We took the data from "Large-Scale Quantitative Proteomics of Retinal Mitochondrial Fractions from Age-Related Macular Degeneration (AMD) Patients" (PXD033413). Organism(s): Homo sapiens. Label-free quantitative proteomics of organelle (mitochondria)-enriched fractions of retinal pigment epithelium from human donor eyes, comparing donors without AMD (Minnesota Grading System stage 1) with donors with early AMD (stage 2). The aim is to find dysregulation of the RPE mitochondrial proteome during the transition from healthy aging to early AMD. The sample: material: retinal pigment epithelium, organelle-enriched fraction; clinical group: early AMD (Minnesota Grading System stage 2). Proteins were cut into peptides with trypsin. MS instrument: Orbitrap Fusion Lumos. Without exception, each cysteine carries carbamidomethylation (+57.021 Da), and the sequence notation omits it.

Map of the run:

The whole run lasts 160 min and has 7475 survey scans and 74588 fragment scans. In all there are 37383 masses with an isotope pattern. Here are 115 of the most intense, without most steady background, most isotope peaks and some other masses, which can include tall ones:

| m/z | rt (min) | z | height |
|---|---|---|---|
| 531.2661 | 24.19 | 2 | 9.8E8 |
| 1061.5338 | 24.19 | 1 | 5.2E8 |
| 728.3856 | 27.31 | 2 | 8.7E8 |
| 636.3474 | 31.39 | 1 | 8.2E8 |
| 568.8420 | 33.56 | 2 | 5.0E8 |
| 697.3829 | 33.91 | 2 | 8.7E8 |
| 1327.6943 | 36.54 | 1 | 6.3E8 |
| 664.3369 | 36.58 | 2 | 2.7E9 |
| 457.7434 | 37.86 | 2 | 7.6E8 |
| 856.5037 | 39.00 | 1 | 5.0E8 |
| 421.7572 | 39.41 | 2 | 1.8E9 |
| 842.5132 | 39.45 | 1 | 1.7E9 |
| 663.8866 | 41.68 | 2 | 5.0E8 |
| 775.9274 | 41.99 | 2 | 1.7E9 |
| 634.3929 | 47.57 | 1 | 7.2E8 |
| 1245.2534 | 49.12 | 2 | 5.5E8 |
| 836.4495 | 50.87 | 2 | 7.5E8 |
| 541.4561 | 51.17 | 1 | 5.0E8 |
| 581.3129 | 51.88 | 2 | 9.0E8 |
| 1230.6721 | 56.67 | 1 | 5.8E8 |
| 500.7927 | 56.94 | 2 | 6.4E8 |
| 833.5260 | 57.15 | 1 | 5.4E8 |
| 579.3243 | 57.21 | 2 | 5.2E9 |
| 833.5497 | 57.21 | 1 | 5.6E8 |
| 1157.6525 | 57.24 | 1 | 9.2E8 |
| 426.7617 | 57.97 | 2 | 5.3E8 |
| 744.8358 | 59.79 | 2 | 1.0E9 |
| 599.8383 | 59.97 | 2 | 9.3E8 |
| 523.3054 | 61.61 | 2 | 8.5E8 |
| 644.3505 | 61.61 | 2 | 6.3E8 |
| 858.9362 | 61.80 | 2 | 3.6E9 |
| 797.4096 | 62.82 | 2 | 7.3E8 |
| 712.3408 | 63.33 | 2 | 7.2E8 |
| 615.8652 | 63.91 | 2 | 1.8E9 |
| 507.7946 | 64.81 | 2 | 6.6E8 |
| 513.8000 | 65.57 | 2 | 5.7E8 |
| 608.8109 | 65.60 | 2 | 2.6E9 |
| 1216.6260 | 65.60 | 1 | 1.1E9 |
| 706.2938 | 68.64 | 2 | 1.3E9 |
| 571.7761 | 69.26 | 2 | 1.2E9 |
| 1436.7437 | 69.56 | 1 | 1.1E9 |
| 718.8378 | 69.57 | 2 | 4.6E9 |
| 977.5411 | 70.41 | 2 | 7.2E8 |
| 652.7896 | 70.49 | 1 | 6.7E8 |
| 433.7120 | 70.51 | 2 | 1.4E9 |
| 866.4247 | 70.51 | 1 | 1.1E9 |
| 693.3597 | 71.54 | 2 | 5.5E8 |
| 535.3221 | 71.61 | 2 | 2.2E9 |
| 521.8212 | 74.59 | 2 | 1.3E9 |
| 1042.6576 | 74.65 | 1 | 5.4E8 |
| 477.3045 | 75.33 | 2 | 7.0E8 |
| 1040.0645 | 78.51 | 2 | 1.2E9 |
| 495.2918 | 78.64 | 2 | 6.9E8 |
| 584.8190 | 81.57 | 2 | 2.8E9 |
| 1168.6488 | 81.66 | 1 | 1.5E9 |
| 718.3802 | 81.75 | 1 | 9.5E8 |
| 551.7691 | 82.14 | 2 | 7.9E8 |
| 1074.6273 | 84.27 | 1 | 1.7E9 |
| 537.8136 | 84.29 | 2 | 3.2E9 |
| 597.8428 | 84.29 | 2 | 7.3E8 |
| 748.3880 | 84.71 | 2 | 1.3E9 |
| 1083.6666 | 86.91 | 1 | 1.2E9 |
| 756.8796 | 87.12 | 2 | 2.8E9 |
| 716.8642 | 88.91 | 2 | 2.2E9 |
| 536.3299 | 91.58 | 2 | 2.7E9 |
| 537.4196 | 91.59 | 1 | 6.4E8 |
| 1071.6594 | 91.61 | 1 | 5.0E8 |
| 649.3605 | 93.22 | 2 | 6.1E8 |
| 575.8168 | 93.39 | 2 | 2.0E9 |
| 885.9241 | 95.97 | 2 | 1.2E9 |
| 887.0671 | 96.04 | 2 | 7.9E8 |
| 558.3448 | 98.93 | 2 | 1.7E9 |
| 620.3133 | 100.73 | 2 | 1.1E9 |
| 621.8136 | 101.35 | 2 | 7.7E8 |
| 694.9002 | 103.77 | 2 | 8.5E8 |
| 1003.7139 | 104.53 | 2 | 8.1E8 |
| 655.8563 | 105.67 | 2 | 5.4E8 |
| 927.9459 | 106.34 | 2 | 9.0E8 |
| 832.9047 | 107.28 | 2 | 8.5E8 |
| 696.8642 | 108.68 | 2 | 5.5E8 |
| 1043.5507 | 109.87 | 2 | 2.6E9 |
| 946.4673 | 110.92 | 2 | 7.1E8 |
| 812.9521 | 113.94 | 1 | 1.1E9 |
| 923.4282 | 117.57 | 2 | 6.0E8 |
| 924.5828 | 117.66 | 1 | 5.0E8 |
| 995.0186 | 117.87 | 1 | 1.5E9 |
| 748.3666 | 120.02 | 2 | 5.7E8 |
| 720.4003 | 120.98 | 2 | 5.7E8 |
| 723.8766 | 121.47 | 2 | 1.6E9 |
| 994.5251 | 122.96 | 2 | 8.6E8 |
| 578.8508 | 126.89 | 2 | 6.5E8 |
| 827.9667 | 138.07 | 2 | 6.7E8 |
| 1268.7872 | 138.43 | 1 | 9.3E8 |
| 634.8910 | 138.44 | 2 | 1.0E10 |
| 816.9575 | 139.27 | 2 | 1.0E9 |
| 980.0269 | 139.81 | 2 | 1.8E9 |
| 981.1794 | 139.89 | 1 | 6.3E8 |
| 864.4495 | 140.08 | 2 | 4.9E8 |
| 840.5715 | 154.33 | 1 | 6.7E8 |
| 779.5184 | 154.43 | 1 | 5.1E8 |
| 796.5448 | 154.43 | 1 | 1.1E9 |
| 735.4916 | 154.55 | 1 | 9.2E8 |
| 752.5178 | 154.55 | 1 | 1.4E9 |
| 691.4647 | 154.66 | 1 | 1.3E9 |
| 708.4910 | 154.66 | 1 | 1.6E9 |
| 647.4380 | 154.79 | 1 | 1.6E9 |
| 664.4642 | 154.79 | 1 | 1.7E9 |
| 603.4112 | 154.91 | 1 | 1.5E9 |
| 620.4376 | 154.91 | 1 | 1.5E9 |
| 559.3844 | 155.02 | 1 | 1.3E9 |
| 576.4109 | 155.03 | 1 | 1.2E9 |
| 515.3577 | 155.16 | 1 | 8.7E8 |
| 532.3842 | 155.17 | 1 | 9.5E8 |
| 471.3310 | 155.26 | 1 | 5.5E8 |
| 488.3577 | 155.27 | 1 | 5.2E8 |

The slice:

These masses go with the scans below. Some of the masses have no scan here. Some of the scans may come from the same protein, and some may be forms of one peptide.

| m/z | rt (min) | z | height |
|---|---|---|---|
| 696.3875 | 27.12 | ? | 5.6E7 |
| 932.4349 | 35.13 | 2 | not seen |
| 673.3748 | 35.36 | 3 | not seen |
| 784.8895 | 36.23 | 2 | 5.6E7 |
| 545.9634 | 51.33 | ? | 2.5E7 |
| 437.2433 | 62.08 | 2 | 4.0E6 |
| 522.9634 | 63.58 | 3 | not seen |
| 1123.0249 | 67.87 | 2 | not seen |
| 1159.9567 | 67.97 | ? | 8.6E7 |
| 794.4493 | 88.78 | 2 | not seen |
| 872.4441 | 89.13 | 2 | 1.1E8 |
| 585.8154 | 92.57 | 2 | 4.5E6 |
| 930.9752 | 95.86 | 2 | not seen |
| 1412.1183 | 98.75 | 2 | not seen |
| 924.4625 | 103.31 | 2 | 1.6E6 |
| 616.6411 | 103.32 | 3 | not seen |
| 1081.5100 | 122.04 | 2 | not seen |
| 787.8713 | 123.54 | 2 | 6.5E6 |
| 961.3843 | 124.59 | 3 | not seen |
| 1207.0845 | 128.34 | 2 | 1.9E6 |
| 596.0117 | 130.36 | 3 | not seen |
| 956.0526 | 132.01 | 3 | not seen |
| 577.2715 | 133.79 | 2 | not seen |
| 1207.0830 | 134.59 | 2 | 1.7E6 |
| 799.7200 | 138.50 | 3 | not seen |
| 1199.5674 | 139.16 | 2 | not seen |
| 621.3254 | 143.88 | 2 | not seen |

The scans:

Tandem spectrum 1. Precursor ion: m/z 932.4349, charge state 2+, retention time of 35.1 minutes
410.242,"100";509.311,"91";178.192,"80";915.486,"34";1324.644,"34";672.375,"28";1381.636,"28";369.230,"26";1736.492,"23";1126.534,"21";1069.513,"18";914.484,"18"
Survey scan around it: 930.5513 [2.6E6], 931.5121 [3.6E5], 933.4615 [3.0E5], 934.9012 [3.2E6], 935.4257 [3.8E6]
First choice: GEAGPAGPTGPAGECSVPPR 90%
From: Complement C1q tumor necrosis factor-related protein 5 (C1QTNF5, Q9BXJ0)
Identified fragments:
410.242,"100" none;509.311,"91" none;178.192,"80" none;915.486,"34" none;1324.644,"34" y13;672.375,"28" none;1381.636,"28" y14;369.230,"26" y3;1736.492,"23" none;1126.534,"21" y11;1069.513,"18" y10;914.484,"18" none

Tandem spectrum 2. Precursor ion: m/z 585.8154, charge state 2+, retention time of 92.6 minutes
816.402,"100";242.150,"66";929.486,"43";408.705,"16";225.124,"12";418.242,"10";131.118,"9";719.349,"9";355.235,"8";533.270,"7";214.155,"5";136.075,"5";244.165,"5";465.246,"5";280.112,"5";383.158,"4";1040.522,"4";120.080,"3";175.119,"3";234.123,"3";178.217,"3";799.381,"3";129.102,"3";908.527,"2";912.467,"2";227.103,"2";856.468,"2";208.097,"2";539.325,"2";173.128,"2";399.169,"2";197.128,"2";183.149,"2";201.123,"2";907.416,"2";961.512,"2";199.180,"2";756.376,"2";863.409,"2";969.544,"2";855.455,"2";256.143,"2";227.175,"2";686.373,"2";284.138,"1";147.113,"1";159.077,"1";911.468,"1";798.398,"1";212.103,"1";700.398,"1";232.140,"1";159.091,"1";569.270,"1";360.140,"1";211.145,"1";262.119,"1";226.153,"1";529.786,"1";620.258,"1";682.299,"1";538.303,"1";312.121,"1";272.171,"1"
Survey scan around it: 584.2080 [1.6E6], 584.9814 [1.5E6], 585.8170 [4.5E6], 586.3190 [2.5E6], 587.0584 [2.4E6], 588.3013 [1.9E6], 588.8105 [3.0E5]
First choice: IQLPWDSVGR 99%
From: Hydroxymethylglutaryl-CoA synthase, mitochondrial (HMGCS2, P54868)
Identified fragments:
816.402,"100" y7;242.150,"66" b2;929.486,"43" y8;408.705,"16" y7²⁺;225.124,"12" b2-NH3;418.242,"10" y4;131.118,"9" none;719.349,"9" y6;355.235,"8" b3;533.270,"7" y5;214.155,"5" a2;136.075,"5" none;244.165,"5" none;465.246,"5" y8²⁺;280.112,"5" none;383.158,"4" none;1040.522,"4" y9-NH3;120.080,"3" none;175.119,"3" y1;234.123,"3" none;178.217,"3" none;799.381,"3" y7-NH3;129.102,"3" none;908.527,"2" none;912.467,"2" y8-NH3;227.103,"2" none;856.468,"2" none;208.097,"2" none;539.325,"2" none;173.128,"2" none;399.169,"2" int. PWD;197.128,"2" none;183.149,"2" int. LP-CO;201.123,"2" none;907.416,"2" none;961.512,"2" none;199.180,"2" none;756.376,"2" none;863.409,"2" none;969.544,"2" none;855.455,"2" none;256.143,"2" int. PW-CO;227.175,"2" none;686.373,"2" none;284.138,"1" int. PW;147.113,"1" none;159.077,"1" none;911.468,"1" y8-H2O;798.398,"1" y7-H2O;212.103,"1" none;700.398,"1" none;232.140,"1" y2;159.091,"1" W immonium;569.270,"1" none;360.140,"1" none;211.145,"1" int. LP;262.119,"1" none;226.153,"1" none;529.786,"1" none;620.258,"1" none;682.299,"1" none;538.303,"1" none;312.121,"1" none;272.171,"1" none

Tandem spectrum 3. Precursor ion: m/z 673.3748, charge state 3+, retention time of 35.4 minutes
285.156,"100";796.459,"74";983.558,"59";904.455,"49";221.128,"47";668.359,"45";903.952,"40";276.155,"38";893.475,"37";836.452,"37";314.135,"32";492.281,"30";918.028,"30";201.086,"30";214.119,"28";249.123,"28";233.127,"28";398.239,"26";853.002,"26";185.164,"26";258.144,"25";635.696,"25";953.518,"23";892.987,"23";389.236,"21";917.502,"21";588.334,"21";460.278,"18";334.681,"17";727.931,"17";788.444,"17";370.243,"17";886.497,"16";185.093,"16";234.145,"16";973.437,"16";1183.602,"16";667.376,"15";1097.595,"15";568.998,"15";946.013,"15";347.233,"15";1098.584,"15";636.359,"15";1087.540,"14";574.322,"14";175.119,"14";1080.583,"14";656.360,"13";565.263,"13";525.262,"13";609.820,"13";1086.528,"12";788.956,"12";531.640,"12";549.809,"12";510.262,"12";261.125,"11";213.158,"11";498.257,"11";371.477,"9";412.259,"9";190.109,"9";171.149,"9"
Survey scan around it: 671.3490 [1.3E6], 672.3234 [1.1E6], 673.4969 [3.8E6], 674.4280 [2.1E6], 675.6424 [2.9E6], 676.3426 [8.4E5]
First choice: (ac)-AAEIHSRPQSSRPVLLSK 90%
From: WD repeat and FYVE domain-containing protein 1 (WDFY1, Q8IWB7)
Identified fragments:
285.156,"100" none;796.459,"74" y14²⁺;983.558,"59" none;904.455,"49" b8;221.128,"47" none;668.359,"45" none;903.952,"40" none;276.155,"38" none;893.475,"37" none;836.452,"37" b15²⁺;314.135,"32" b3;492.281,"30" none;918.028,"30" none;201.086,"30" none;214.119,"28" none;249.123,"28" none;233.127,"28" none;398.239,"26" none;853.002,"26" y15²⁺;185.164,"26" none;258.144,"25" none;635.696,"25" y17³⁺;953.518,"23" none;892.987,"23" b16²⁺;389.236,"21" none;917.502,"21" y16²⁺;588.334,"21" none;460.278,"18" none;334.681,"17" none;727.931,"17" y13²⁺;788.444,"17" none;370.243,"17" none;886.497,"16" none;185.093,"16" b2;234.145,"16" y2;973.437,"16" none;1183.602,"16" none;667.376,"15" prec-H2O³⁺;1097.595,"15" none;568.998,"15" y15³⁺;946.013,"15" none;347.233,"15" y3;1098.584,"15" none;636.359,"15" none;1087.540,"14" none;574.322,"14" none;175.119,"14" none;1080.583,"14" none;656.360,"13" none;565.263,"13" none;525.262,"13" none;609.820,"13" none;1086.528,"12" none;788.956,"12" none;531.640,"12" none;549.809,"12" none;510.262,"12" none;261.125,"11" none;213.158,"11" none;498.257,"11" none;371.477,"9" none;412.259,"9" none;190.109,"9" none;171.149,"9" none

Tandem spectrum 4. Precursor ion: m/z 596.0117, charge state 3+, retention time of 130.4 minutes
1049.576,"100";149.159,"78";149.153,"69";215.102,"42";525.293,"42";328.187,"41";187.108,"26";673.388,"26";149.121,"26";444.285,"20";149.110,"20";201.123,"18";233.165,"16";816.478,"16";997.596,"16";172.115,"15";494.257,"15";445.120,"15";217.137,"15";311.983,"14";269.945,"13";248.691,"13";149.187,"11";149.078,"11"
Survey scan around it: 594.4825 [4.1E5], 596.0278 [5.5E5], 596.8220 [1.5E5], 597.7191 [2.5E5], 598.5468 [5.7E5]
First choice: DVIIPAKPPVSFFSLR 90%
From: Thioredoxin domain-containing protein 11 (TXNDC11, Q6PKC3)
Identified fragments:
1049.576,"100" y9;149.159,"78" none;149.153,"69" none;215.102,"42" b2;525.293,"42" y9²⁺;328.187,"41" b3;187.108,"26" a2;673.388,"26" y12²⁺;149.121,"26" none;444.285,"20" none;149.110,"20" none;201.123,"18" int. SL;233.165,"16" none;816.478,"16" none;997.596,"16" none;172.115,"15" none;494.257,"15" none;445.120,"15" none;217.137,"15" none;311.983,"14" none;269.945,"13" none;248.691,"13" none;149.187,"11" none;149.078,"11" none

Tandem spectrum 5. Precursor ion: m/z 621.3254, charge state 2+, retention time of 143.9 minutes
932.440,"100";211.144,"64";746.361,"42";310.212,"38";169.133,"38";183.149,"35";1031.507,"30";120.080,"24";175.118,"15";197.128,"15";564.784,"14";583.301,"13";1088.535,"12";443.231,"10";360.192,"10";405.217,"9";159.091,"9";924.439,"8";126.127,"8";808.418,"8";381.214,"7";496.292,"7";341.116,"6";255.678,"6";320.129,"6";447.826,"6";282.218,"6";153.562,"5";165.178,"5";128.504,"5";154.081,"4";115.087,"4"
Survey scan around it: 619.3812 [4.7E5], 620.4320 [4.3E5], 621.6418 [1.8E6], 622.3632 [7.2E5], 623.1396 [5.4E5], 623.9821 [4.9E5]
First choice: LPVVCWKN(-nh3)SR 35%
From: Myotubularin-related protein 13 (SBF2, Q86WG5), if the peptide is right
Identified fragments:
932.440,"100" y7;211.144,"64" b2;746.361,"42" none;310.212,"38" b3;169.133,"38" int. PV-CO;183.149,"35" a2;1031.507,"30" y8;120.080,"24" none;175.118,"15" y1;197.128,"15" int. PV;564.784,"14" y9²⁺;583.301,"13" none;1088.535,"12" none;443.231,"10" none;360.192,"10" none;405.217,"9" none;159.091,"9" W immonium;924.439,"8" none;126.127,"8" none;808.418,"8" none;381.214,"7" none;496.292,"7" none;341.116,"6" none;255.678,"6" none;320.129,"6" none;447.826,"6" none;282.218,"6" a3;153.562,"5" none;165.178,"5" none;128.504,"5" none;154.081,"4" none;115.087,"4" none

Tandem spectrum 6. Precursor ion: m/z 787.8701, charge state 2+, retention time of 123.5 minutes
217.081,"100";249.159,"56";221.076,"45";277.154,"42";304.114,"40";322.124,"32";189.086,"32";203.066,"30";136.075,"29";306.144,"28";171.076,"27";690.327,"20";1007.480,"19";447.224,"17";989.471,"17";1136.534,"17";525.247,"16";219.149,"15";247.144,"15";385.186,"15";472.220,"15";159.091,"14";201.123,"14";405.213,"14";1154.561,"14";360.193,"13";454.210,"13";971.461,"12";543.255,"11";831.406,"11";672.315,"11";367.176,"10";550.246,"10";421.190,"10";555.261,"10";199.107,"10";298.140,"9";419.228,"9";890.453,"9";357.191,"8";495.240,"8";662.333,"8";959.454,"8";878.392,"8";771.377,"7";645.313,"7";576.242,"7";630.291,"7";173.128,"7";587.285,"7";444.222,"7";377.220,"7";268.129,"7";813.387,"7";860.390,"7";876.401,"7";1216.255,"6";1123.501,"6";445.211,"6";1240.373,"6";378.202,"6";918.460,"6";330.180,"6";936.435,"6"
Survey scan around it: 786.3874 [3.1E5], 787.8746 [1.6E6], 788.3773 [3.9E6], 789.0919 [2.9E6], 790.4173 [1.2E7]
First choice: IYTSPTWSAFVTDS 99%
From: Galectin-3-binding protein (LGALS3BP, Q08380)
Identified fragments:
217.081,"100" int. TD;249.159,"56" a2;221.076,"45" y2;277.154,"42" b2;304.114,"40" y3-H2O;322.124,"32" y3;189.086,"32" int. TS;203.066,"30" y2-H2O;136.075,"29" Y immonium;306.144,"28" int. SAF;171.076,"27" int. TS-H2O;690.327,"20" int. PTWSAF;1007.480,"19" b9;447.224,"17" b4-H2O;989.471,"17" b9-H2O;1136.534,"17" b10-H2O;525.247,"16" none;219.149,"15" int. FV-CO;247.144,"15" int. FV;385.186,"15" int. PTW;472.220,"15" int. SPTW;159.091,"14" W immonium;201.123,"14" int. VT;405.213,"14" int. SAFV;1154.561,"14" none;360.193,"13" b3-H2O;454.210,"13" none;971.461,"12" none;543.255,"11" int. PTWSA;831.406,"11" b7-H2O;672.315,"11" none;367.176,"10" int. PTW-H2O;550.246,"10" y5-H2O;421.190,"10" y4;555.261,"10" none;199.107,"10" int. PT;298.140,"9" none;419.228,"9" int. AFVT;890.453,"9" none;357.191,"8" none;495.240,"8" none;662.333,"8" none;959.454,"8" none;878.392,"8" none;771.377,"7" none;645.313,"7" none;576.242,"7" none;630.291,"7" none;173.128,"7" int. VT-CO;587.285,"7" none;444.222,"7" none;377.220,"7" none;268.129,"7" none;813.387,"7" none;860.390,"7" none;876.401,"7" none;1216.255,"6" none;1123.501,"6" none;445.211,"6" none;1240.373,"6" none;378.202,"6" b3;918.460,"6" none;330.180,"6" none;936.435,"6" b8

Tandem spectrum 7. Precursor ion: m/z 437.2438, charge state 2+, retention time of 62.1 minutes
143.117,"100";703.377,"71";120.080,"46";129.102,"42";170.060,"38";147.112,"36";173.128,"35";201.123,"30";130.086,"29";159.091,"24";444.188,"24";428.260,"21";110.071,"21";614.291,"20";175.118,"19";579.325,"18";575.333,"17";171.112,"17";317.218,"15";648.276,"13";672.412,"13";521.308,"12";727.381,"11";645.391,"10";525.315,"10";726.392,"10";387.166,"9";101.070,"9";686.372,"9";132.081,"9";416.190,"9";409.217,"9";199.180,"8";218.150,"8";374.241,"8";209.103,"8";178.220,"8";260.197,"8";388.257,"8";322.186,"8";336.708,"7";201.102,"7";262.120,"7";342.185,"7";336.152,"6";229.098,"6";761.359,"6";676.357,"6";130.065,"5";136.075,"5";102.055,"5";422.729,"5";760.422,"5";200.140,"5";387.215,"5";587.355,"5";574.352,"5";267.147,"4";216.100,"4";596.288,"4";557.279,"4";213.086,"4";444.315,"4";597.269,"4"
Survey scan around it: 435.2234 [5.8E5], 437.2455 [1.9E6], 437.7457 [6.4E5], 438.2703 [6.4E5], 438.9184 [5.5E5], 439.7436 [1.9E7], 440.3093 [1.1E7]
First choice: GLE(-h2o)AFGGLK 90%
From: Hydroxymethylglutaryl-CoA synthase, mitochondrial (HMGCS2, P54868)
Identified fragments:
143.117,"100" a2;703.377,"71" y7;120.080,"46" F immonium;129.102,"42" y1-H2O;170.060,"38" none;147.112,"36" y1;173.128,"35" none;201.123,"30" none;130.086,"29" y1-NH3;159.091,"24" none;444.188,"24" none;428.260,"21" none;110.071,"21" none;614.291,"20" b7;175.118,"19" none;579.325,"18" none;575.333,"17" none;171.112,"17" b2;317.218,"15" y3;648.276,"13" none;672.412,"13" none;521.308,"12" y5;727.381,"11" b8;645.391,"10" none;525.315,"10" none;726.392,"10" none;387.166,"9" int. E(-h2o)AFG;101.070,"9" none;686.372,"9" none;132.081,"9" none;416.190,"9" none;409.217,"9" none;199.180,"8" none;218.150,"8" none;374.241,"8" y4;209.103,"8" none;178.220,"8" none;260.197,"8" y2;388.257,"8" none;322.186,"8" none;336.708,"7" none;201.102,"7" none;262.120,"7" int. FGG;342.185,"7" none;336.152,"6" none;229.098,"6" none;761.359,"6" none;676.357,"6" none;130.065,"5" none;136.075,"5" none;102.055,"5" none;422.729,"5" none;760.422,"5" none;200.140,"5" none;387.215,"5" none;587.355,"5" none;574.352,"5" none;267.147,"4" none;216.100,"4" none;596.288,"4" b7-H2O;557.279,"4" b6;213.086,"4" none;444.315,"4" none;597.269,"4" none

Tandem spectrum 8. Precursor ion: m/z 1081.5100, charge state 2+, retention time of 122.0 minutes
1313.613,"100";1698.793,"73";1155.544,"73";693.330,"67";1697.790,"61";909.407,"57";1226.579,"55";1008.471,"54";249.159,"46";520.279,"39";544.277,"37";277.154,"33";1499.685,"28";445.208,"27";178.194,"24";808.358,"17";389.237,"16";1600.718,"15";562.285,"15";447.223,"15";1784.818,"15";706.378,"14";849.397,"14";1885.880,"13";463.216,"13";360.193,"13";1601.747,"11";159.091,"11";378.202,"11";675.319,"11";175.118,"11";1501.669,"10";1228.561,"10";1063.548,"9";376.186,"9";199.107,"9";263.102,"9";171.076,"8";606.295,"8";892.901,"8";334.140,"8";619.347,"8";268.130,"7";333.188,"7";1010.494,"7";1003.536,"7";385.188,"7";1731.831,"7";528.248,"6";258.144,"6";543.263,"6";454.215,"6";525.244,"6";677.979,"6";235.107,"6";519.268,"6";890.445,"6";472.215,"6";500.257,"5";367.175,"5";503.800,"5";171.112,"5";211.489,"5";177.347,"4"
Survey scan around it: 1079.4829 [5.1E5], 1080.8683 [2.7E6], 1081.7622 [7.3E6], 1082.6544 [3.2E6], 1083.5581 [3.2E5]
Against scan 6, this peptide measures about 587.28 Da heavier. Recurring here: that scan's b2 and b3. Moved by the same mass: that scan's y2 to 808.358 (y7 here), y3 to 909.407 (y8 here), y4 to 1008.471 (y9 here).
First choice: IYTSPTWSAFVTDSSWSAR 99%
From: Galectin-3-binding protein (LGALS3BP, Q08380)
Identified fragments:
1313.613,"100" y12;1698.793,"73" y15 M+1;1155.544,"73" y10;693.330,"67" y6;1697.790,"61" y15;909.407,"57" y8;1226.579,"55" y11;1008.471,"54" y9;249.159,"46" a2;520.279,"39" none;544.277,"37" b5-H2O;277.154,"33" b2;1499.685,"28" y13;445.208,"27" none;178.194,"24" none;808.358,"17" y7;389.237,"16" none;1600.718,"15" y14;562.285,"15" b5;447.223,"15" b4-H2O;1784.818,"15" y16;706.378,"14" none;849.397,"14" y15²⁺;1885.880,"13" y17;463.216,"13" int. FVTD;360.193,"13" b3-H2O;1601.747,"11" none;159.091,"11" W immonium;378.202,"11" b3;675.319,"11" y6-H2O;175.118,"11" y1;1501.669,"10" none;1228.561,"10" none;1063.548,"9" none;376.186,"9" none;199.107,"9" int. PT;263.102,"9" none;171.076,"8" none;606.295,"8" y5;892.901,"8" none;334.140,"8" none;619.347,"8" none;268.130,"7" none;333.188,"7" y3;1010.494,"7" none;1003.536,"7" none;385.188,"7" int. PTW;1731.831,"7" none;528.248,"6" none;258.144,"6" none;543.263,"6" none;454.215,"6" none;525.244,"6" none;677.979,"6" none;235.107,"6" none;519.268,"6" y4;890.445,"6" none;472.215,"6" int. SPTW;500.257,"5" none;367.175,"5" int. PTW-H2O;503.800,"5" none;171.112,"5" int. PT-CO;211.489,"5" none;177.347,"4" none

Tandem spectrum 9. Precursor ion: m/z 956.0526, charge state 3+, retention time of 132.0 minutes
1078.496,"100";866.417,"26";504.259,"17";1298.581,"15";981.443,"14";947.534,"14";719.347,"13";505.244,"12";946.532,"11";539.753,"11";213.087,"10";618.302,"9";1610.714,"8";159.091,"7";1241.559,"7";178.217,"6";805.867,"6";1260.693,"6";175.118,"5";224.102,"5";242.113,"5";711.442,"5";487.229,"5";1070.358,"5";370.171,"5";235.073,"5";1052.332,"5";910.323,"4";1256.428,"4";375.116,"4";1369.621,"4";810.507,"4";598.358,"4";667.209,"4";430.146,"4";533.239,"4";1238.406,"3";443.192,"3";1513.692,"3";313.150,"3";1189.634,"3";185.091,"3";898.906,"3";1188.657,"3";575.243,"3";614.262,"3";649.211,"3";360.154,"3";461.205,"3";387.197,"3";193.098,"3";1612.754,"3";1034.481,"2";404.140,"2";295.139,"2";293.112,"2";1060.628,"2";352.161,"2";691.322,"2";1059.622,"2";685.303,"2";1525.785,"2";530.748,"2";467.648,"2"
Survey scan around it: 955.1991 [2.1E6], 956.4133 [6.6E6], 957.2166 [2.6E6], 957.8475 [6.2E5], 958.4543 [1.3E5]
First choice: DGSDYEGWCWPGSAGYPDFTNPTMR 99%
From: Neutral alpha-glucosidase AB (GANAB, Q14697)
Identified fragments:
1078.496,"100" y9;866.417,"26" y7;504.259,"17" y4;1298.581,"15" y11;981.443,"14" y8;947.534,"14" none;719.347,"13" y6;505.244,"12" none;946.532,"11" none;539.753,"11" y9²⁺;213.087,"10" int. PD;618.302,"9" y5;1610.714,"8" y15;159.091,"7" W immonium;1241.559,"7" y10;178.217,"6" none;805.867,"6" y15²⁺;1260.693,"6" none;175.118,"5" y1;224.102,"5" int. PGS-H2O;242.113,"5" int. PGS;711.442,"5" none;487.229,"5" y4-NH3;1070.358,"5" b9;370.171,"5" int. PGSAG;235.073,"5" none;1052.332,"5" b9-H2O;910.323,"4" b8;1256.428,"4" b10;375.116,"4" b4;1369.621,"4" y12;810.507,"4" none;598.358,"4" none;667.209,"4" none;430.146,"4" none;533.239,"4" none;1238.406,"3" b10-H2O;443.192,"3" none;1513.692,"3" none;313.150,"3" int. TNP;1189.634,"3" none;185.091,"3" int. PD-CO;898.906,"3" y16²⁺;1188.657,"3" none;575.243,"3" int. PDFTN;614.262,"3" none;649.211,"3" b6-H2O;360.154,"3" int. PDF;461.205,"3" int. PDFT;387.197,"3" none;193.098,"3" none;1612.754,"3" none;1034.481,"2" none;404.140,"2" int. GWC;295.139,"2" int. TNP-H2O;293.112,"2" int. YE;1060.628,"2" none;352.161,"2" none;691.322,"2" none;1059.622,"2" none;685.303,"2" none;1525.785,"2" none;530.748,"2" y9-H2O²⁺;467.648,"2" none

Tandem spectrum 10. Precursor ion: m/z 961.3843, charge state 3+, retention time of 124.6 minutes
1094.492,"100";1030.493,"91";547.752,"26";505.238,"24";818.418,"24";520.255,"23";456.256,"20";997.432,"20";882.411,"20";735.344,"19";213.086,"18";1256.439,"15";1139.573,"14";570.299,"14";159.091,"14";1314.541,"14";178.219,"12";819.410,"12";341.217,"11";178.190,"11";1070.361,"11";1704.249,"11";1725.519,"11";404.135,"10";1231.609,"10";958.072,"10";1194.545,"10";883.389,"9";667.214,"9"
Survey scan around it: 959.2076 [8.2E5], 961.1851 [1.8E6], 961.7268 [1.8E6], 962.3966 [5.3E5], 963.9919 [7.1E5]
Relative to scan 9, this peptide measures about 16.00 Da heavier. The peaks in common include scan 9's b9 and b10. Moved by the same mass: that scan's y4 to 520.255, y6 to 735.344, y7 to 882.411, y8 to 997.432, y9 to 1094.492.
First choice: DGSDYEGWCWPGSAGYPDFTNPTM(ox)R 90%
From: Neutral alpha-glucosidase AB (GANAB, Q14697)
Identified fragments:
1094.492,"100" y9;1030.493,"91" y9-CH4SO;547.752,"26" y9²⁺;505.238,"24" none;818.418,"24" y7-CH4SO;520.255,"23" y4;456.256,"20" y4-CH4SO;997.432,"20" y8;882.411,"20" y7;735.344,"19" y6;213.086,"18" int. PD;1256.439,"15" b10;1139.573,"14" none;570.299,"14" y5-CH4SO;159.091,"14" W immonium;1314.541,"14" none;178.219,"12" none;819.410,"12" none;341.217,"11" none;178.190,"11" none;1070.361,"11" b9;1704.249,"11" none;1725.519,"11" none;404.135,"10" int. GWC;1231.609,"10" none;958.072,"10" none;1194.545,"10" none;883.389,"9" none;667.214,"9" b6

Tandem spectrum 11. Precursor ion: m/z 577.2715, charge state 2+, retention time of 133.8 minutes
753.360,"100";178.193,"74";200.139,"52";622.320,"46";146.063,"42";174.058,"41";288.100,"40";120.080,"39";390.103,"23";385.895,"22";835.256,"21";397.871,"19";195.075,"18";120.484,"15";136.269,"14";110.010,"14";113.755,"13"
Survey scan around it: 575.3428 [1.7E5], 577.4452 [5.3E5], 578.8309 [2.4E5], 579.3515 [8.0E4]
First choice: (ac)-MNIMDFNVK 99%
From: Endophilin-B1 (SH3GLB1, Q9Y371)
Identified fragments:
753.360,"100" y6;178.193,"74" none;200.139,"52" none;622.320,"46" y5;146.063,"42" a1;174.058,"41" b1;288.100,"40" b2;120.080,"39" F immonium;390.103,"23" none;385.895,"22" none;835.256,"21" none;397.871,"19" none;195.075,"18" none;120.484,"15" none;136.269,"14" none;110.010,"14" none;113.755,"13" none

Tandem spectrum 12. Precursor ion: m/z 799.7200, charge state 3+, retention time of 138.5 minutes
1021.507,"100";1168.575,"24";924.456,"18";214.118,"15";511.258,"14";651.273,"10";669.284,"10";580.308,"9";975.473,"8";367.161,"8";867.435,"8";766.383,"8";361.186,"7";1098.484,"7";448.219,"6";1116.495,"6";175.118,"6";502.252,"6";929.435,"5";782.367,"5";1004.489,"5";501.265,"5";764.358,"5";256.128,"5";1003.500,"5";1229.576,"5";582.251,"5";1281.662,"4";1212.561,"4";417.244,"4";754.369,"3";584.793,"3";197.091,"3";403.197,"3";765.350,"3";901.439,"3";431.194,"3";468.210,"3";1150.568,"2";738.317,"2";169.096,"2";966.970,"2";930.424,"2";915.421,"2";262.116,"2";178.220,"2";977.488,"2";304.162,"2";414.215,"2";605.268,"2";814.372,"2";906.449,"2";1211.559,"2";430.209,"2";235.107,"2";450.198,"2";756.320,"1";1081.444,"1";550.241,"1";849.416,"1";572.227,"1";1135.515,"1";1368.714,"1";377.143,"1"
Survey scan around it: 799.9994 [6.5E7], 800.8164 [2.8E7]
First choice: VNFSPPGDTNSLFPGTWYLER 99%
From: Hydroxymethylglutaryl-CoA synthase, mitochondrial (HMGCS2, P54868)
Identified fragments:
1021.507,"100" y8;1168.575,"24" y9;924.456,"18" y7;214.118,"15" b2;511.258,"14" y8²⁺;651.273,"10" none;669.284,"10" none;580.308,"9" y4;975.473,"8" y17²⁺;367.161,"8" int. PPGD;867.435,"8" y6;766.383,"8" y5;361.186,"7" b3;1098.484,"7" b11-H2O;448.219,"6" b4;1116.495,"6" b11;175.118,"6" y1;502.252,"6" y8-H2O²⁺;929.435,"5" none;782.367,"5" none;1004.489,"5" y8-NH3;501.265,"5" none;764.358,"5" none;256.128,"5" int. PGT;1003.500,"5" y8-H2O;1229.576,"5" b12;582.251,"5" int. PPGDTN;1281.662,"4" y10;1212.561,"4" b12-NH3;417.244,"4" y3;754.369,"3" none;584.793,"3" y9²⁺;197.091,"3" b2-NH3;403.197,"3" int. FPGT;765.350,"3" none;901.439,"3" none;431.194,"3" b4-NH3;468.210,"3" int. PPGDT;1150.568,"2" y9-H2O;738.317,"2" none;169.096,"2" none;966.970,"2" none;930.424,"2" none;915.421,"2" b9;262.116,"2" int. NF;178.220,"2" none;977.488,"2" none;304.162,"2" y2;414.215,"2" none;605.268,"2" int. PGTWY;814.372,"2" b8;906.449,"2" y7-H2O;1211.559,"2" b12-H2O;430.209,"2" b4-H2O;235.107,"2" int. FS;450.198,"2" none;756.320,"1" none;1081.444,"1" none;550.241,"1" none;849.416,"1" y6-H2O;572.227,"1" int. PGDTNS;1135.515,"1" none;1368.714,"1" none;377.143,"1" none

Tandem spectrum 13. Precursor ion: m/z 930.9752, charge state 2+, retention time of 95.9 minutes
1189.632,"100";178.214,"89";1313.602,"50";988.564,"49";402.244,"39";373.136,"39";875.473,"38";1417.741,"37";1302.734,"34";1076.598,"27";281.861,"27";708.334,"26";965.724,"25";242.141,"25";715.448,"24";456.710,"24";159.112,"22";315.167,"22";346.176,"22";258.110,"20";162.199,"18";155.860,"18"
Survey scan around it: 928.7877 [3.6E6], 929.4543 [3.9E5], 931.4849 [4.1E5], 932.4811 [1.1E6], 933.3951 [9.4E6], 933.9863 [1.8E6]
First choice: SVQEDINSLCLTVVQR 99%
From: Hydroxymethylglutaryl-CoA synthase, mitochondrial (HMGCS2, P54868)
Identified fragments:
1189.632,"100" y10;178.214,"89" none;1313.602,"50" none;988.564,"49" y8;402.244,"39" y3;373.136,"39" int. QED;875.473,"38" y7;1417.741,"37" y12;1302.734,"34" y11;1076.598,"27" none;281.861,"27" none;708.334,"26" none;965.724,"25" none;242.141,"25" none;715.448,"24" y6;456.710,"24" none;159.112,"22" a2;315.167,"22" b3;346.176,"22" none;258.110,"20" int. QE;162.199,"18" none;155.860,"18" none

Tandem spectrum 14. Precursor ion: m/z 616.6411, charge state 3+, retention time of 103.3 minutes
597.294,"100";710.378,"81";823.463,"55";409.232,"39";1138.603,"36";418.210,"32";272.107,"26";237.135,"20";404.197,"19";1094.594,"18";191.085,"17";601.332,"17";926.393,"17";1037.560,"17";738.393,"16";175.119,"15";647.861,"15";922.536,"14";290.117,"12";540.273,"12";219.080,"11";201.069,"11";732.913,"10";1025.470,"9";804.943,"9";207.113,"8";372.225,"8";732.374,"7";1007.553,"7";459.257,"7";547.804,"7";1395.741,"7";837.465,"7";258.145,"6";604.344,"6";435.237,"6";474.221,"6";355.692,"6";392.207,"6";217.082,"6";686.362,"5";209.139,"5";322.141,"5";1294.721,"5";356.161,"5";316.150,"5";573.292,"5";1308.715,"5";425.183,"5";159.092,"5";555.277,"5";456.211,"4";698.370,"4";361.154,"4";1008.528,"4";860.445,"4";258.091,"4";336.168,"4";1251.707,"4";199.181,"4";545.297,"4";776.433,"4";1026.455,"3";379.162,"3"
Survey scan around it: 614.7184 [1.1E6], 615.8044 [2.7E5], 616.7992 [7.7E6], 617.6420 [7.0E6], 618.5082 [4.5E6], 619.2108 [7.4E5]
First choice: MSAYSGITDVIIGMPHR 99%
From: 2-oxoadipate dehydrogenase complex component E1 (DHTKD1, Q96HY7)
Identified fragments:
597.294,"100" y5;710.378,"81" y6;823.463,"55" y7;409.232,"39" y3;1138.603,"36" y10;418.210,"32" none;272.107,"26" b3-H2O;237.135,"20" none;404.197,"19" none;1094.594,"18" none;191.085,"17" a2;601.332,"17" none;926.393,"17" b9;1037.560,"17" y9;738.393,"16" none;175.119,"15" y1;647.861,"15" none;922.536,"14" y8;290.117,"12" b3;540.273,"12" y4;219.080,"11" b2;201.069,"11" b2-H2O;732.913,"10" none;1025.470,"9" b10;804.943,"9" none;207.113,"8" none;372.225,"8" none;732.374,"7" none;1007.553,"7" none;459.257,"7" none;547.804,"7" none;1395.741,"7" y13;837.465,"7" none;258.145,"6" int. SGI;604.344,"6" none;435.237,"6" none;474.221,"6" none;355.692,"6" y6²⁺;392.207,"6" y3-NH3;217.082,"6" int. TD;686.362,"5" none;209.139,"5" none;322.141,"5" int. SAY;1294.721,"5" none;356.161,"5" none;316.150,"5" int. TDV;573.292,"5" none;1308.715,"5" y12;425.183,"5" none;159.092,"5" none;555.277,"5" none;456.211,"4" none;698.370,"4" y13²⁺;361.154,"4" none;1008.528,"4" none;860.445,"4" none;258.091,"4" none;336.168,"4" none;1251.707,"4" y11;199.181,"4" none;545.297,"4" none;776.433,"4" none;1026.455,"3" none;379.162,"3" int. AYSG
Probably mixed in: AGLGSGLSLSGLVHPELSR (3+), giving y5 601.332, y6 738.393, y7 837.465, y10 1094.594, y12 1294.721

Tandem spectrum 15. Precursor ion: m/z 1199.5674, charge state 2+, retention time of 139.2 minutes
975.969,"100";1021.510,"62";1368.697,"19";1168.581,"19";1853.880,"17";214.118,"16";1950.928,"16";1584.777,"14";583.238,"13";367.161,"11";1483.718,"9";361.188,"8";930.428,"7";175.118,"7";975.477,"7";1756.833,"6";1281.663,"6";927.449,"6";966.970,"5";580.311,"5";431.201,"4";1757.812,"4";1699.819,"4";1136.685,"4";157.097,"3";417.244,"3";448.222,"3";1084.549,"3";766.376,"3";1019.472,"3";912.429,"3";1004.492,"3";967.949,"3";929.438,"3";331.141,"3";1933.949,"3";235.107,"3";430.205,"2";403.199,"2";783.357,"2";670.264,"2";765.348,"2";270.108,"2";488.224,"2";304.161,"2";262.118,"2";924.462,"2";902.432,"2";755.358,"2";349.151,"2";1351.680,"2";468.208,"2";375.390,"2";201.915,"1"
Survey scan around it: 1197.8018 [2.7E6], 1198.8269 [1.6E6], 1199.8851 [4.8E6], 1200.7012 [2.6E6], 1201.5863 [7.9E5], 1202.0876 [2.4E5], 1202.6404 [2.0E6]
Against scan 12, this peptide measures about 0.98 Da heavier. Recurring here: that scan's y2, y3, y4, y5, y7, y8, y9 and y10. Shifted by that mass, divided by the ion's charge: scan 12's y17²⁺ to 975.969.
First choice: VNFSPPGDTN(deam)SLFPGTWYLER 99%
From: Hydroxymethylglutaryl-CoA synthase, mitochondrial (HMGCS2, P54868)
Identified fragments:
975.969,"100" y17²⁺;1021.510,"62" y8;1368.697,"19" y11;1168.581,"19" y9;1853.880,"17" y16;214.118,"16" b2;1950.928,"16" y17;1584.777,"14" y13;583.238,"13" int. PPGDTN(deam);367.161,"11" int. PPGD;1483.718,"9" y12;361.188,"8" b3;930.428,"7" none;175.118,"7" y1;975.477,"7" none;1756.833,"6" y15;1281.663,"6" y10;927.449,"6" y16²⁺;966.970,"5" y17-H2O²⁺;580.311,"5" y4;431.201,"4" none;1757.812,"4" none;1699.819,"4" y14;1136.685,"4" none;157.097,"3" none;417.244,"3" y3;448.222,"3" b4;1084.549,"3" none;766.376,"3" y5;1019.472,"3" y18²⁺;912.429,"3" none;1004.492,"3" y8-NH3;967.949,"3" none;929.438,"3" none;331.141,"3" int. NFS-H2O;1933.949,"3" none;235.107,"3" int. FS;430.205,"2" b4-H2O;403.199,"2" int. FPGT;783.357,"2" none;670.264,"2" none;765.348,"2" none;270.108,"2" int. PGD;488.224,"2" none;304.161,"2" y2;262.118,"2" int. NF;924.462,"2" y7;902.432,"2" none;755.358,"2" none;349.151,"2" int. NFS;1351.680,"2" y11-NH3;468.208,"2" int. PPGDT;375.390,"2" none;201.915,"1" none

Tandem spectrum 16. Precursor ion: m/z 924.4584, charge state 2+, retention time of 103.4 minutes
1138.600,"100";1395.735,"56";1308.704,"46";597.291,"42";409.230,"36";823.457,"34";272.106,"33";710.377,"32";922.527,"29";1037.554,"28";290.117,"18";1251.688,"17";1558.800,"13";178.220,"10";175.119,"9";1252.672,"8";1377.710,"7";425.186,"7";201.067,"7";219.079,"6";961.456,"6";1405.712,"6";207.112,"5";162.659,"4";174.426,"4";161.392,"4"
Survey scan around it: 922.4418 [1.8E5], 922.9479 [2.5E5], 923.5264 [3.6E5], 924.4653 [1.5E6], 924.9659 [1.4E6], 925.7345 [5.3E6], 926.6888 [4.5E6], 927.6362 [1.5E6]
Same neutral mass as scan 14, at another charge and at about the same time. Recurring here: that scan's y6, y7, y8, y9, y10, y11, y12 and y13.
First choice: MSAYSGITDVIIGMPHR 99%
From: 2-oxoadipate dehydrogenase complex component E1 (DHTKD1, Q96HY7)
Identified fragments:
1138.600,"100" y10;1395.735,"56" y13;1308.704,"46" y12;597.291,"42" y5;409.230,"36" y3;823.457,"34" y7;272.106,"33" b3-H2O;710.377,"32" y6;922.527,"29" y8;1037.554,"28" y9;290.117,"18" b3;1251.688,"17" y11;1558.800,"13" y14;178.220,"10" none;175.119,"9" y1;1252.672,"8" none;1377.710,"7" none;425.186,"7" none;201.067,"7" b2-H2O;219.079,"6" b2;961.456,"6" none;1405.712,"6" none;207.112,"5" none;162.659,"4" none;174.426,"4" none;161.392,"4" none

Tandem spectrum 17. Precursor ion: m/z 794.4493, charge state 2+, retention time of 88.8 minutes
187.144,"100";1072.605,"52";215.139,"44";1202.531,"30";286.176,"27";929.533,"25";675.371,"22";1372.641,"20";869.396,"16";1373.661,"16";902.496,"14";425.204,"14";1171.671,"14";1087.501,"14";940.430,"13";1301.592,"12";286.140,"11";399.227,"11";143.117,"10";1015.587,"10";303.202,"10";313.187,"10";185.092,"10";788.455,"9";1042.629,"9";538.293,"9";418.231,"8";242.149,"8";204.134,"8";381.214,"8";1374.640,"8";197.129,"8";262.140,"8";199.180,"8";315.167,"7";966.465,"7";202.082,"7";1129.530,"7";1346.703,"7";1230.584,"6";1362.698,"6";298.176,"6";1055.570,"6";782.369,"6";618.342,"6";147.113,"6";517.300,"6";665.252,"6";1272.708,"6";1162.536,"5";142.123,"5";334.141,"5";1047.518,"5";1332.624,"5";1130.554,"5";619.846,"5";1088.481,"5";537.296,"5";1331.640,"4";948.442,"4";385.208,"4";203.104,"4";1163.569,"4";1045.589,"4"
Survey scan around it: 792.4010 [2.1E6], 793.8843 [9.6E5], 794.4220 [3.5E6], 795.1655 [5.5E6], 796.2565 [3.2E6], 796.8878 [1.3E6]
First choice: ITTTVGLNIGTVDVGK 99%
From: ADP-ribosylation factor-related protein 1 (ARFRP1, Q13795)
Identified fragments:
187.144,"100" a2;1072.605,"52" y11;215.139,"44" b2;1202.531,"30" none;286.176,"27" y3-NH3;929.533,"25" none;675.371,"22" y7;1372.641,"20" none;869.396,"16" none;1373.661,"16" none;902.496,"14" y9;425.204,"14" none;1171.671,"14" y12;1087.501,"14" none;940.430,"13" none;1301.592,"12" none;286.140,"11" none;399.227,"11" b4-H2O;143.117,"10" none;1015.587,"10" y10;303.202,"10" y3;313.187,"10" none;185.092,"10" int. TT-H2O;788.455,"9" y8;1042.629,"9" none;538.293,"9" none;418.231,"8" y4;242.149,"8" none;204.134,"8" y2;381.214,"8" none;1374.640,"8" none;197.129,"8" b2-H2O;262.140,"8" none;199.180,"8" none;315.167,"7" none;966.465,"7" none;202.082,"7" none;1129.530,"7" none;1346.703,"7" none;1230.584,"6" none;1362.698,"6" none;298.176,"6" b3-H2O;1055.570,"6" y11-NH3;782.369,"6" none;618.342,"6" y6;147.113,"6" y1;517.300,"6" y5;665.252,"6" none;1272.708,"6" y13;1162.536,"5" none;142.123,"5" none;334.141,"5" none;1047.518,"5" none;1332.624,"5" none;1130.554,"5" none;619.846,"5" none;1088.481,"5" none;537.296,"5" none;1331.640,"4" none;948.442,"4" none;385.208,"4" none;203.104,"4" int. TT;1163.569,"4" none;1045.589,"4" none
Probably mixed in: TIAVDFASEDIYDK (2+), giving y2 262.140, y3 425.204, y7 869.396, y8 940.430, y9 1087.501, y10 1202.531, y11 1301.592

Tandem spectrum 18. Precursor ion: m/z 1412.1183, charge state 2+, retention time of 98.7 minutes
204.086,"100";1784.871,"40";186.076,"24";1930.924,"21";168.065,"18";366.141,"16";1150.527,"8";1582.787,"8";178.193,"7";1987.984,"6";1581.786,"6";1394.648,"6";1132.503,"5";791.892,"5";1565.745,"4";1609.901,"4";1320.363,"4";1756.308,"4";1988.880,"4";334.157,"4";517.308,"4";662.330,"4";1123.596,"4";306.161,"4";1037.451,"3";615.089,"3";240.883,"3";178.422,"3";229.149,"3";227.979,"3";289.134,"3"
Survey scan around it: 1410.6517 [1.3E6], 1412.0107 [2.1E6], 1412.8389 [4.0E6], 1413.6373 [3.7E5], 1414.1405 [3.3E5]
First choice: no reliable match

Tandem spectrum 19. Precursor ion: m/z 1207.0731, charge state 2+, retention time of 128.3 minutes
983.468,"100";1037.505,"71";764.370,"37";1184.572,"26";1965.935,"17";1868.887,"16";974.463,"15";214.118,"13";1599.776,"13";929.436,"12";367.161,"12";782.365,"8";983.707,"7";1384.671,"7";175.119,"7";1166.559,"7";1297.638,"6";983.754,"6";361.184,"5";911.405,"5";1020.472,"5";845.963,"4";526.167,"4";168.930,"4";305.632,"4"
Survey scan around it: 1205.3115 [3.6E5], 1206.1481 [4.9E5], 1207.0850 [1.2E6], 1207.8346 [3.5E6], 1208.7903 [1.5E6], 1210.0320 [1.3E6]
First choice: VNFSPPGDTNSLFP(ox)GTWYLER 45%; else VNFSPPGDTNSLFPGTW(ox)YLER 20%
From: Hydroxymethylglutaryl-CoA synthase, mitochondrial (HMGCS2, P54868), if the peptide is right
Identified fragments, assuming the first:
983.468,"100" y17²⁺;1037.505,"71" y8;764.370,"37" none;1184.572,"26" y9;1965.935,"17" y17;1868.887,"16" y16;974.463,"15" y17-H2O²⁺;214.118,"13" b2;1599.776,"13" y13;929.436,"12" none;367.161,"12" int. PPGD;782.365,"8" none;983.707,"7" none;1384.671,"7" y11;175.119,"7" y1;1166.559,"7" y9-H2O;1297.638,"6" y10;983.754,"6" none;361.184,"5" b3;911.405,"5" none;1020.472,"5" y8-NH3;845.963,"4" none;526.167,"4" none;168.930,"4" none;305.632,"4" none

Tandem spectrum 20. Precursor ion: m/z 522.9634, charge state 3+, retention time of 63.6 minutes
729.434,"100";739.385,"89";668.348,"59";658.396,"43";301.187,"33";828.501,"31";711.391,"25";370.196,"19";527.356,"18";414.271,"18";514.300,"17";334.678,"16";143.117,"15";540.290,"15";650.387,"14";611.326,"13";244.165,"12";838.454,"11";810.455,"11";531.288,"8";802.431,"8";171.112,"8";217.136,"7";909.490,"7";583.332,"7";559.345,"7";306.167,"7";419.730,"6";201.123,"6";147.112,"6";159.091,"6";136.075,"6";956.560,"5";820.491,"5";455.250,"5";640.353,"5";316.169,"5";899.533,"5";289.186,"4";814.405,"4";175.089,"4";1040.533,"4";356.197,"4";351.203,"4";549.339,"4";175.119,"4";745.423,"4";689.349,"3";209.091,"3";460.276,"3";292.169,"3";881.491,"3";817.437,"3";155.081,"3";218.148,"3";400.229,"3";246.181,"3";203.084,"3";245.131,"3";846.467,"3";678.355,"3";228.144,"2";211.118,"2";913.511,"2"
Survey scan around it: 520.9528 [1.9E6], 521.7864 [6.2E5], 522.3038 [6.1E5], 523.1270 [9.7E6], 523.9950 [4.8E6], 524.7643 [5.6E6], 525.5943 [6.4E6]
First choice: ARPTGGAGAVAMLIGPK 99%
From: Hydroxymethylglutaryl-CoA synthase, mitochondrial (HMGCS2, P54868)
Identified fragments:
729.434,"100" y7;739.385,"89" b9;668.348,"59" b8;658.396,"43" y6;301.187,"33" y3;828.501,"31" y8;711.391,"25" a9;370.196,"19" b9²⁺;527.356,"18" y5;414.271,"18" y4;514.300,"17" y11²⁺;334.678,"16" b8²⁺;143.117,"15" int. AV-CO;540.290,"15" b6;650.387,"14" none;611.326,"13" b7;244.165,"12" y2;838.454,"11" b10;810.455,"11" a10;531.288,"8" none;802.431,"8" none;171.112,"8" int. AV;217.136,"7" int. ML-CO;909.490,"7" b11;583.332,"7" a7;559.345,"7" none;306.167,"7" b7²⁺;419.730,"6" b10²⁺;201.123,"6" none;147.112,"6" y1;159.091,"6" none;136.075,"6" none;956.560,"5" y10;820.491,"5" none;455.250,"5" b11²⁺;640.353,"5" a8;316.169,"5" int. AML;899.533,"5" y9;289.186,"4" none;814.405,"4" none;175.089,"4" int. AM-CO;1040.533,"4" b12;356.197,"4" none;351.203,"4" none;549.339,"4" none;175.119,"4" none;745.423,"4" none;689.349,"3" none;209.091,"3" none;460.276,"3" none;292.169,"3" none;881.491,"3" a11;817.437,"3" none;155.081,"3" int. GP;218.148,"3" none;400.229,"3" none;246.181,"3" none;203.084,"3" int. AM;245.131,"3" int. ML;846.467,"3" none;678.355,"3" none;228.144,"2" b2;211.118,"2" b2-NH3;913.511,"2" none

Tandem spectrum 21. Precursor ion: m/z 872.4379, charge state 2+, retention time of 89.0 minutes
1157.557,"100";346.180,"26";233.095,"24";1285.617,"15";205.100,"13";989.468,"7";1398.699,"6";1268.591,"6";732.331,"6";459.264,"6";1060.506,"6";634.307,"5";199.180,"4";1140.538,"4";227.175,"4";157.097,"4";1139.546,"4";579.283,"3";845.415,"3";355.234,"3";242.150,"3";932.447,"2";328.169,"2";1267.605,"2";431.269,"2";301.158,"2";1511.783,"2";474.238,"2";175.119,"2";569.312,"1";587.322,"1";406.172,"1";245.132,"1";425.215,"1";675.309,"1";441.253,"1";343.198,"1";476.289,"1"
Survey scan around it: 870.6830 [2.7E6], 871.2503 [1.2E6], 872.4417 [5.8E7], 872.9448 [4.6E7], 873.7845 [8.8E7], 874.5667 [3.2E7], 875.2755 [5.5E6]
First choice: TMLLQPAGSLGSYSYR 99%
From: Prostaglandin-H2 D-isomerase (PTGDS, P41222)
Identified fragments:
1157.557,"100" y11;346.180,"26" b3;233.095,"24" b2;1285.617,"15" y12;205.100,"13" a2;989.468,"7" y9;1398.699,"6" y13;1268.591,"6" y12-NH3;732.331,"6" y6;459.264,"6" b4;1060.506,"6" y10;634.307,"5" y12-H2O²⁺;199.180,"4" int. LL-CO;1140.538,"4" y11-NH3;227.175,"4" int. LL;157.097,"4" none;1139.546,"4" y11-H2O;579.283,"3" y11²⁺;845.415,"3" y7;355.234,"3" int. LLQ;242.150,"3" int. LQ;932.447,"2" y8;328.169,"2" b3-H2O;1267.605,"2" y12-H2O;431.269,"2" a4;301.158,"2" none;1511.783,"2" y14;474.238,"2" none;175.119,"2" y1;569.312,"1" b5-H2O;587.322,"1" b5;406.172,"1" none;245.132,"1" int. ML;425.215,"1" y3;675.309,"1" y5;441.253,"1" b4-H2O;343.198,"1" none;476.289,"1" none

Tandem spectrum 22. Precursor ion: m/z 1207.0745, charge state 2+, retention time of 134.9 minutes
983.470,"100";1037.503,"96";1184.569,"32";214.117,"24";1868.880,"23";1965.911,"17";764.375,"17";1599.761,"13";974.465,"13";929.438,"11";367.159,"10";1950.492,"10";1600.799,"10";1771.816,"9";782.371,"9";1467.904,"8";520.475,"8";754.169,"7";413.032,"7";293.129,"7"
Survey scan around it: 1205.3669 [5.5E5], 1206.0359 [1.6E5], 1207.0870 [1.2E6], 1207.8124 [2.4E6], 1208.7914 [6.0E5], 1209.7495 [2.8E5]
First choice: VNFSPPGDTNSLFPGTW(ox)YLER 25%; else VNFSPPGDTNSLFP(ox)GTWYLER 15%
From: Hydroxymethylglutaryl-CoA synthase, mitochondrial (HMGCS2, P54868), if the peptide is right
Identified fragments, assuming the first:
983.470,"100" y17²⁺;1037.503,"96" y8;1184.569,"32" y9;214.117,"24" b2;1868.880,"23" y16;1965.911,"17" y17;764.375,"17" y5-H2O;1599.761,"13" y13;974.465,"13" y17-H2O²⁺;929.438,"11" none;367.159,"10" int. PPGD;1950.492,"10" none;1600.799,"10" none;1771.816,"9" y15;782.371,"9" y5;1467.904,"8" none;520.475,"8" none;754.169,"7" none;413.032,"7" none;293.129,"7" none

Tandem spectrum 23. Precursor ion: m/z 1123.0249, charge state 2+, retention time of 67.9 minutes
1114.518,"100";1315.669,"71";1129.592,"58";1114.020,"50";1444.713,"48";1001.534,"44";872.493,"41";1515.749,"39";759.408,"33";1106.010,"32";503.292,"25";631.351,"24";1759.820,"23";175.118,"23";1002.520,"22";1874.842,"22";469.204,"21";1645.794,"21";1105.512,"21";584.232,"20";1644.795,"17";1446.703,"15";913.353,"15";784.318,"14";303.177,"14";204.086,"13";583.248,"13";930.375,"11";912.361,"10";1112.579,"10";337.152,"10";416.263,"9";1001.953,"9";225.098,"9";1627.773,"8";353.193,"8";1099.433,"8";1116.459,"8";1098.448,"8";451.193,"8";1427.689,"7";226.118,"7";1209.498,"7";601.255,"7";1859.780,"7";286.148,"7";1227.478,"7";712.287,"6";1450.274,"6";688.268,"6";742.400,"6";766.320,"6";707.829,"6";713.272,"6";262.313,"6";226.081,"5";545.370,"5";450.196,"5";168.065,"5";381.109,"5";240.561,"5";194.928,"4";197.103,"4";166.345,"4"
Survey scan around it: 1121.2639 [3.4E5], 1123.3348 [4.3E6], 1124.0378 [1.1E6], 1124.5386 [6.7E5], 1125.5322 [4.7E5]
First choice: QNKDDEAEWQELQQSIQR 99%
From: Translocation protein SEC63 homolog (SEC63, Q9UGP8)
Identified fragments:
1114.518,"100" prec-NH3²⁺;1315.669,"71" y10;1129.592,"58" y9;1114.020,"50" prec-H2O²⁺;1444.713,"48" y11;1001.534,"44" y8;872.493,"41" y7;1515.749,"39" y12;759.408,"33" y6;1106.010,"32" none;503.292,"25" y4;631.351,"24" y5;1759.820,"23" y14;175.118,"23" y1;1002.520,"22" none;1874.842,"22" y15;469.204,"21" b4-NH3;1645.794,"21" y13 M+1;1105.512,"21" none;584.232,"20" b5-NH3;1644.795,"17" y13;1446.703,"15" none;913.353,"15" b8-NH3;784.318,"14" none;303.177,"14" y2;204.086,"13" none;583.248,"13" b5-H2O;930.375,"11" b8;912.361,"10" b8-H2O;1112.579,"10" none;337.152,"10" none;416.263,"9" y3;1001.953,"9" none;225.098,"9" b2-H2O;1627.773,"8" y13-NH3;353.193,"8" b3-H2O;1099.433,"8" b9-NH3;1116.459,"8" b9;1098.448,"8" b9-H2O;451.193,"8" none;1427.689,"7" y11-NH3;226.118,"7" none;1209.498,"7" none;601.255,"7" b5;1859.780,"7" none;286.148,"7" y2-NH3;1227.478,"7" b10-NH3;712.287,"6" b6-H2O;1450.274,"6" none;688.268,"6" none;742.400,"6" none;766.320,"6" none;707.829,"6" none;713.272,"6" b6-NH3;262.313,"6" none;226.081,"5" b2-NH3;545.370,"5" none;450.196,"5" none;168.065,"5" none;381.109,"5" none;240.561,"5" none;194.928,"4" none;197.103,"4" none;166.345,"4" none

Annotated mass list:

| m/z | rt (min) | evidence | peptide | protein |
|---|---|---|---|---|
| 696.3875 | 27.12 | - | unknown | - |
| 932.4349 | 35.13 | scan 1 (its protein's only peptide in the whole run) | GEAGPAGPTGPAGECSVPPR | C1QTNF5 (rests on one peptide) |
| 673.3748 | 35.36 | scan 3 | (ac)-AAEIHSRPQSSRPVLLSK | WDFY1 |
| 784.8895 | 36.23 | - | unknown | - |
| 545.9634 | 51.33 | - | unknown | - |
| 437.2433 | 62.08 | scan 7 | GLE(-h2o)AFGGLK | HMGCS2 |
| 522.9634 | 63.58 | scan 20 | ARPTGGAGAVAMLIGPK | HMGCS2 |
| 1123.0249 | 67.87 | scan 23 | QNKDDEAEWQELQQSIQR | SEC63 |
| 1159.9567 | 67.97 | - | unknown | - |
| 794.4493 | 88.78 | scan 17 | ITTTVGLNIGTVDVGK | ARFRP1 |
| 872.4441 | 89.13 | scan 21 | TMLLQPAGSLGSYSYR | PTGDS |
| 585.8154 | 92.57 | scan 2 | IQLPWDSVGR | HMGCS2 |
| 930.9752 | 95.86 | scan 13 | SVQEDINSLCLTVVQR | HMGCS2 |
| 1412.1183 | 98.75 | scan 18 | unknown | - |
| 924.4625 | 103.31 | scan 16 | MSAYSGITDVIIGMPHR | DHTKD1 |
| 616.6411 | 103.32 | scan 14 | MSAYSGITDVIIGMPHR | DHTKD1 |
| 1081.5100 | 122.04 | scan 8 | IYTSPTWSAFVTDSSWSAR | LGALS3BP |
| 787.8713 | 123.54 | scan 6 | IYTSPTWSAFVTDS | LGALS3BP |
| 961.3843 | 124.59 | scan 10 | DGSDYEGWCWPGSAGYPDFTNPTM(ox)R | GANAB |
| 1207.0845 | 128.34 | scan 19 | VNFSPPGDTNSLFP(ox)GTWYLER (only a guess) | HMGCS2, if the peptide is right |
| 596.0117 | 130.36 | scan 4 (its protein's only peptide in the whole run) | DVIIPAKPPVSFFSLR | TXNDC11 (rests on one peptide) |
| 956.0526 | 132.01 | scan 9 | DGSDYEGWCWPGSAGYPDFTNPTMR | GANAB |
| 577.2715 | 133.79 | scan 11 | (ac)-MNIMDFNVK | SH3GLB1 |
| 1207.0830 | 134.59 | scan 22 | VNFSPPGDTNSLFPGTW(ox)YLER (only a guess) | HMGCS2, if the peptide is right |
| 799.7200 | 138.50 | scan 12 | VNFSPPGDTNSLFPGTWYLER | HMGCS2 |
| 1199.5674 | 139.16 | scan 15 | VNFSPPGDTN(deam)SLFPGTWYLER | HMGCS2 |
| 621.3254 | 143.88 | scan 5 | LPVVCWKN(-nh3)SR (only a guess) | SBF2, if the peptide is right |

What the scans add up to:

- Scans 2, 7, 12, 13, 15 and 20: 5 peptides of Hydroxymethylglutaryl-CoA synthase, mitochondrial (HMGCS2, P54868). These scans cover residues 97-112, 117-126, 205-221, 334-342 and 474-494 of its 508 residues. Scans 19 and 22 may belong here too.
- Scans 6 and 8: 2 peptides of Galectin-3-binding protein (LGALS3BP, Q08380). These scans cover residues 408-426 of its 585 residues.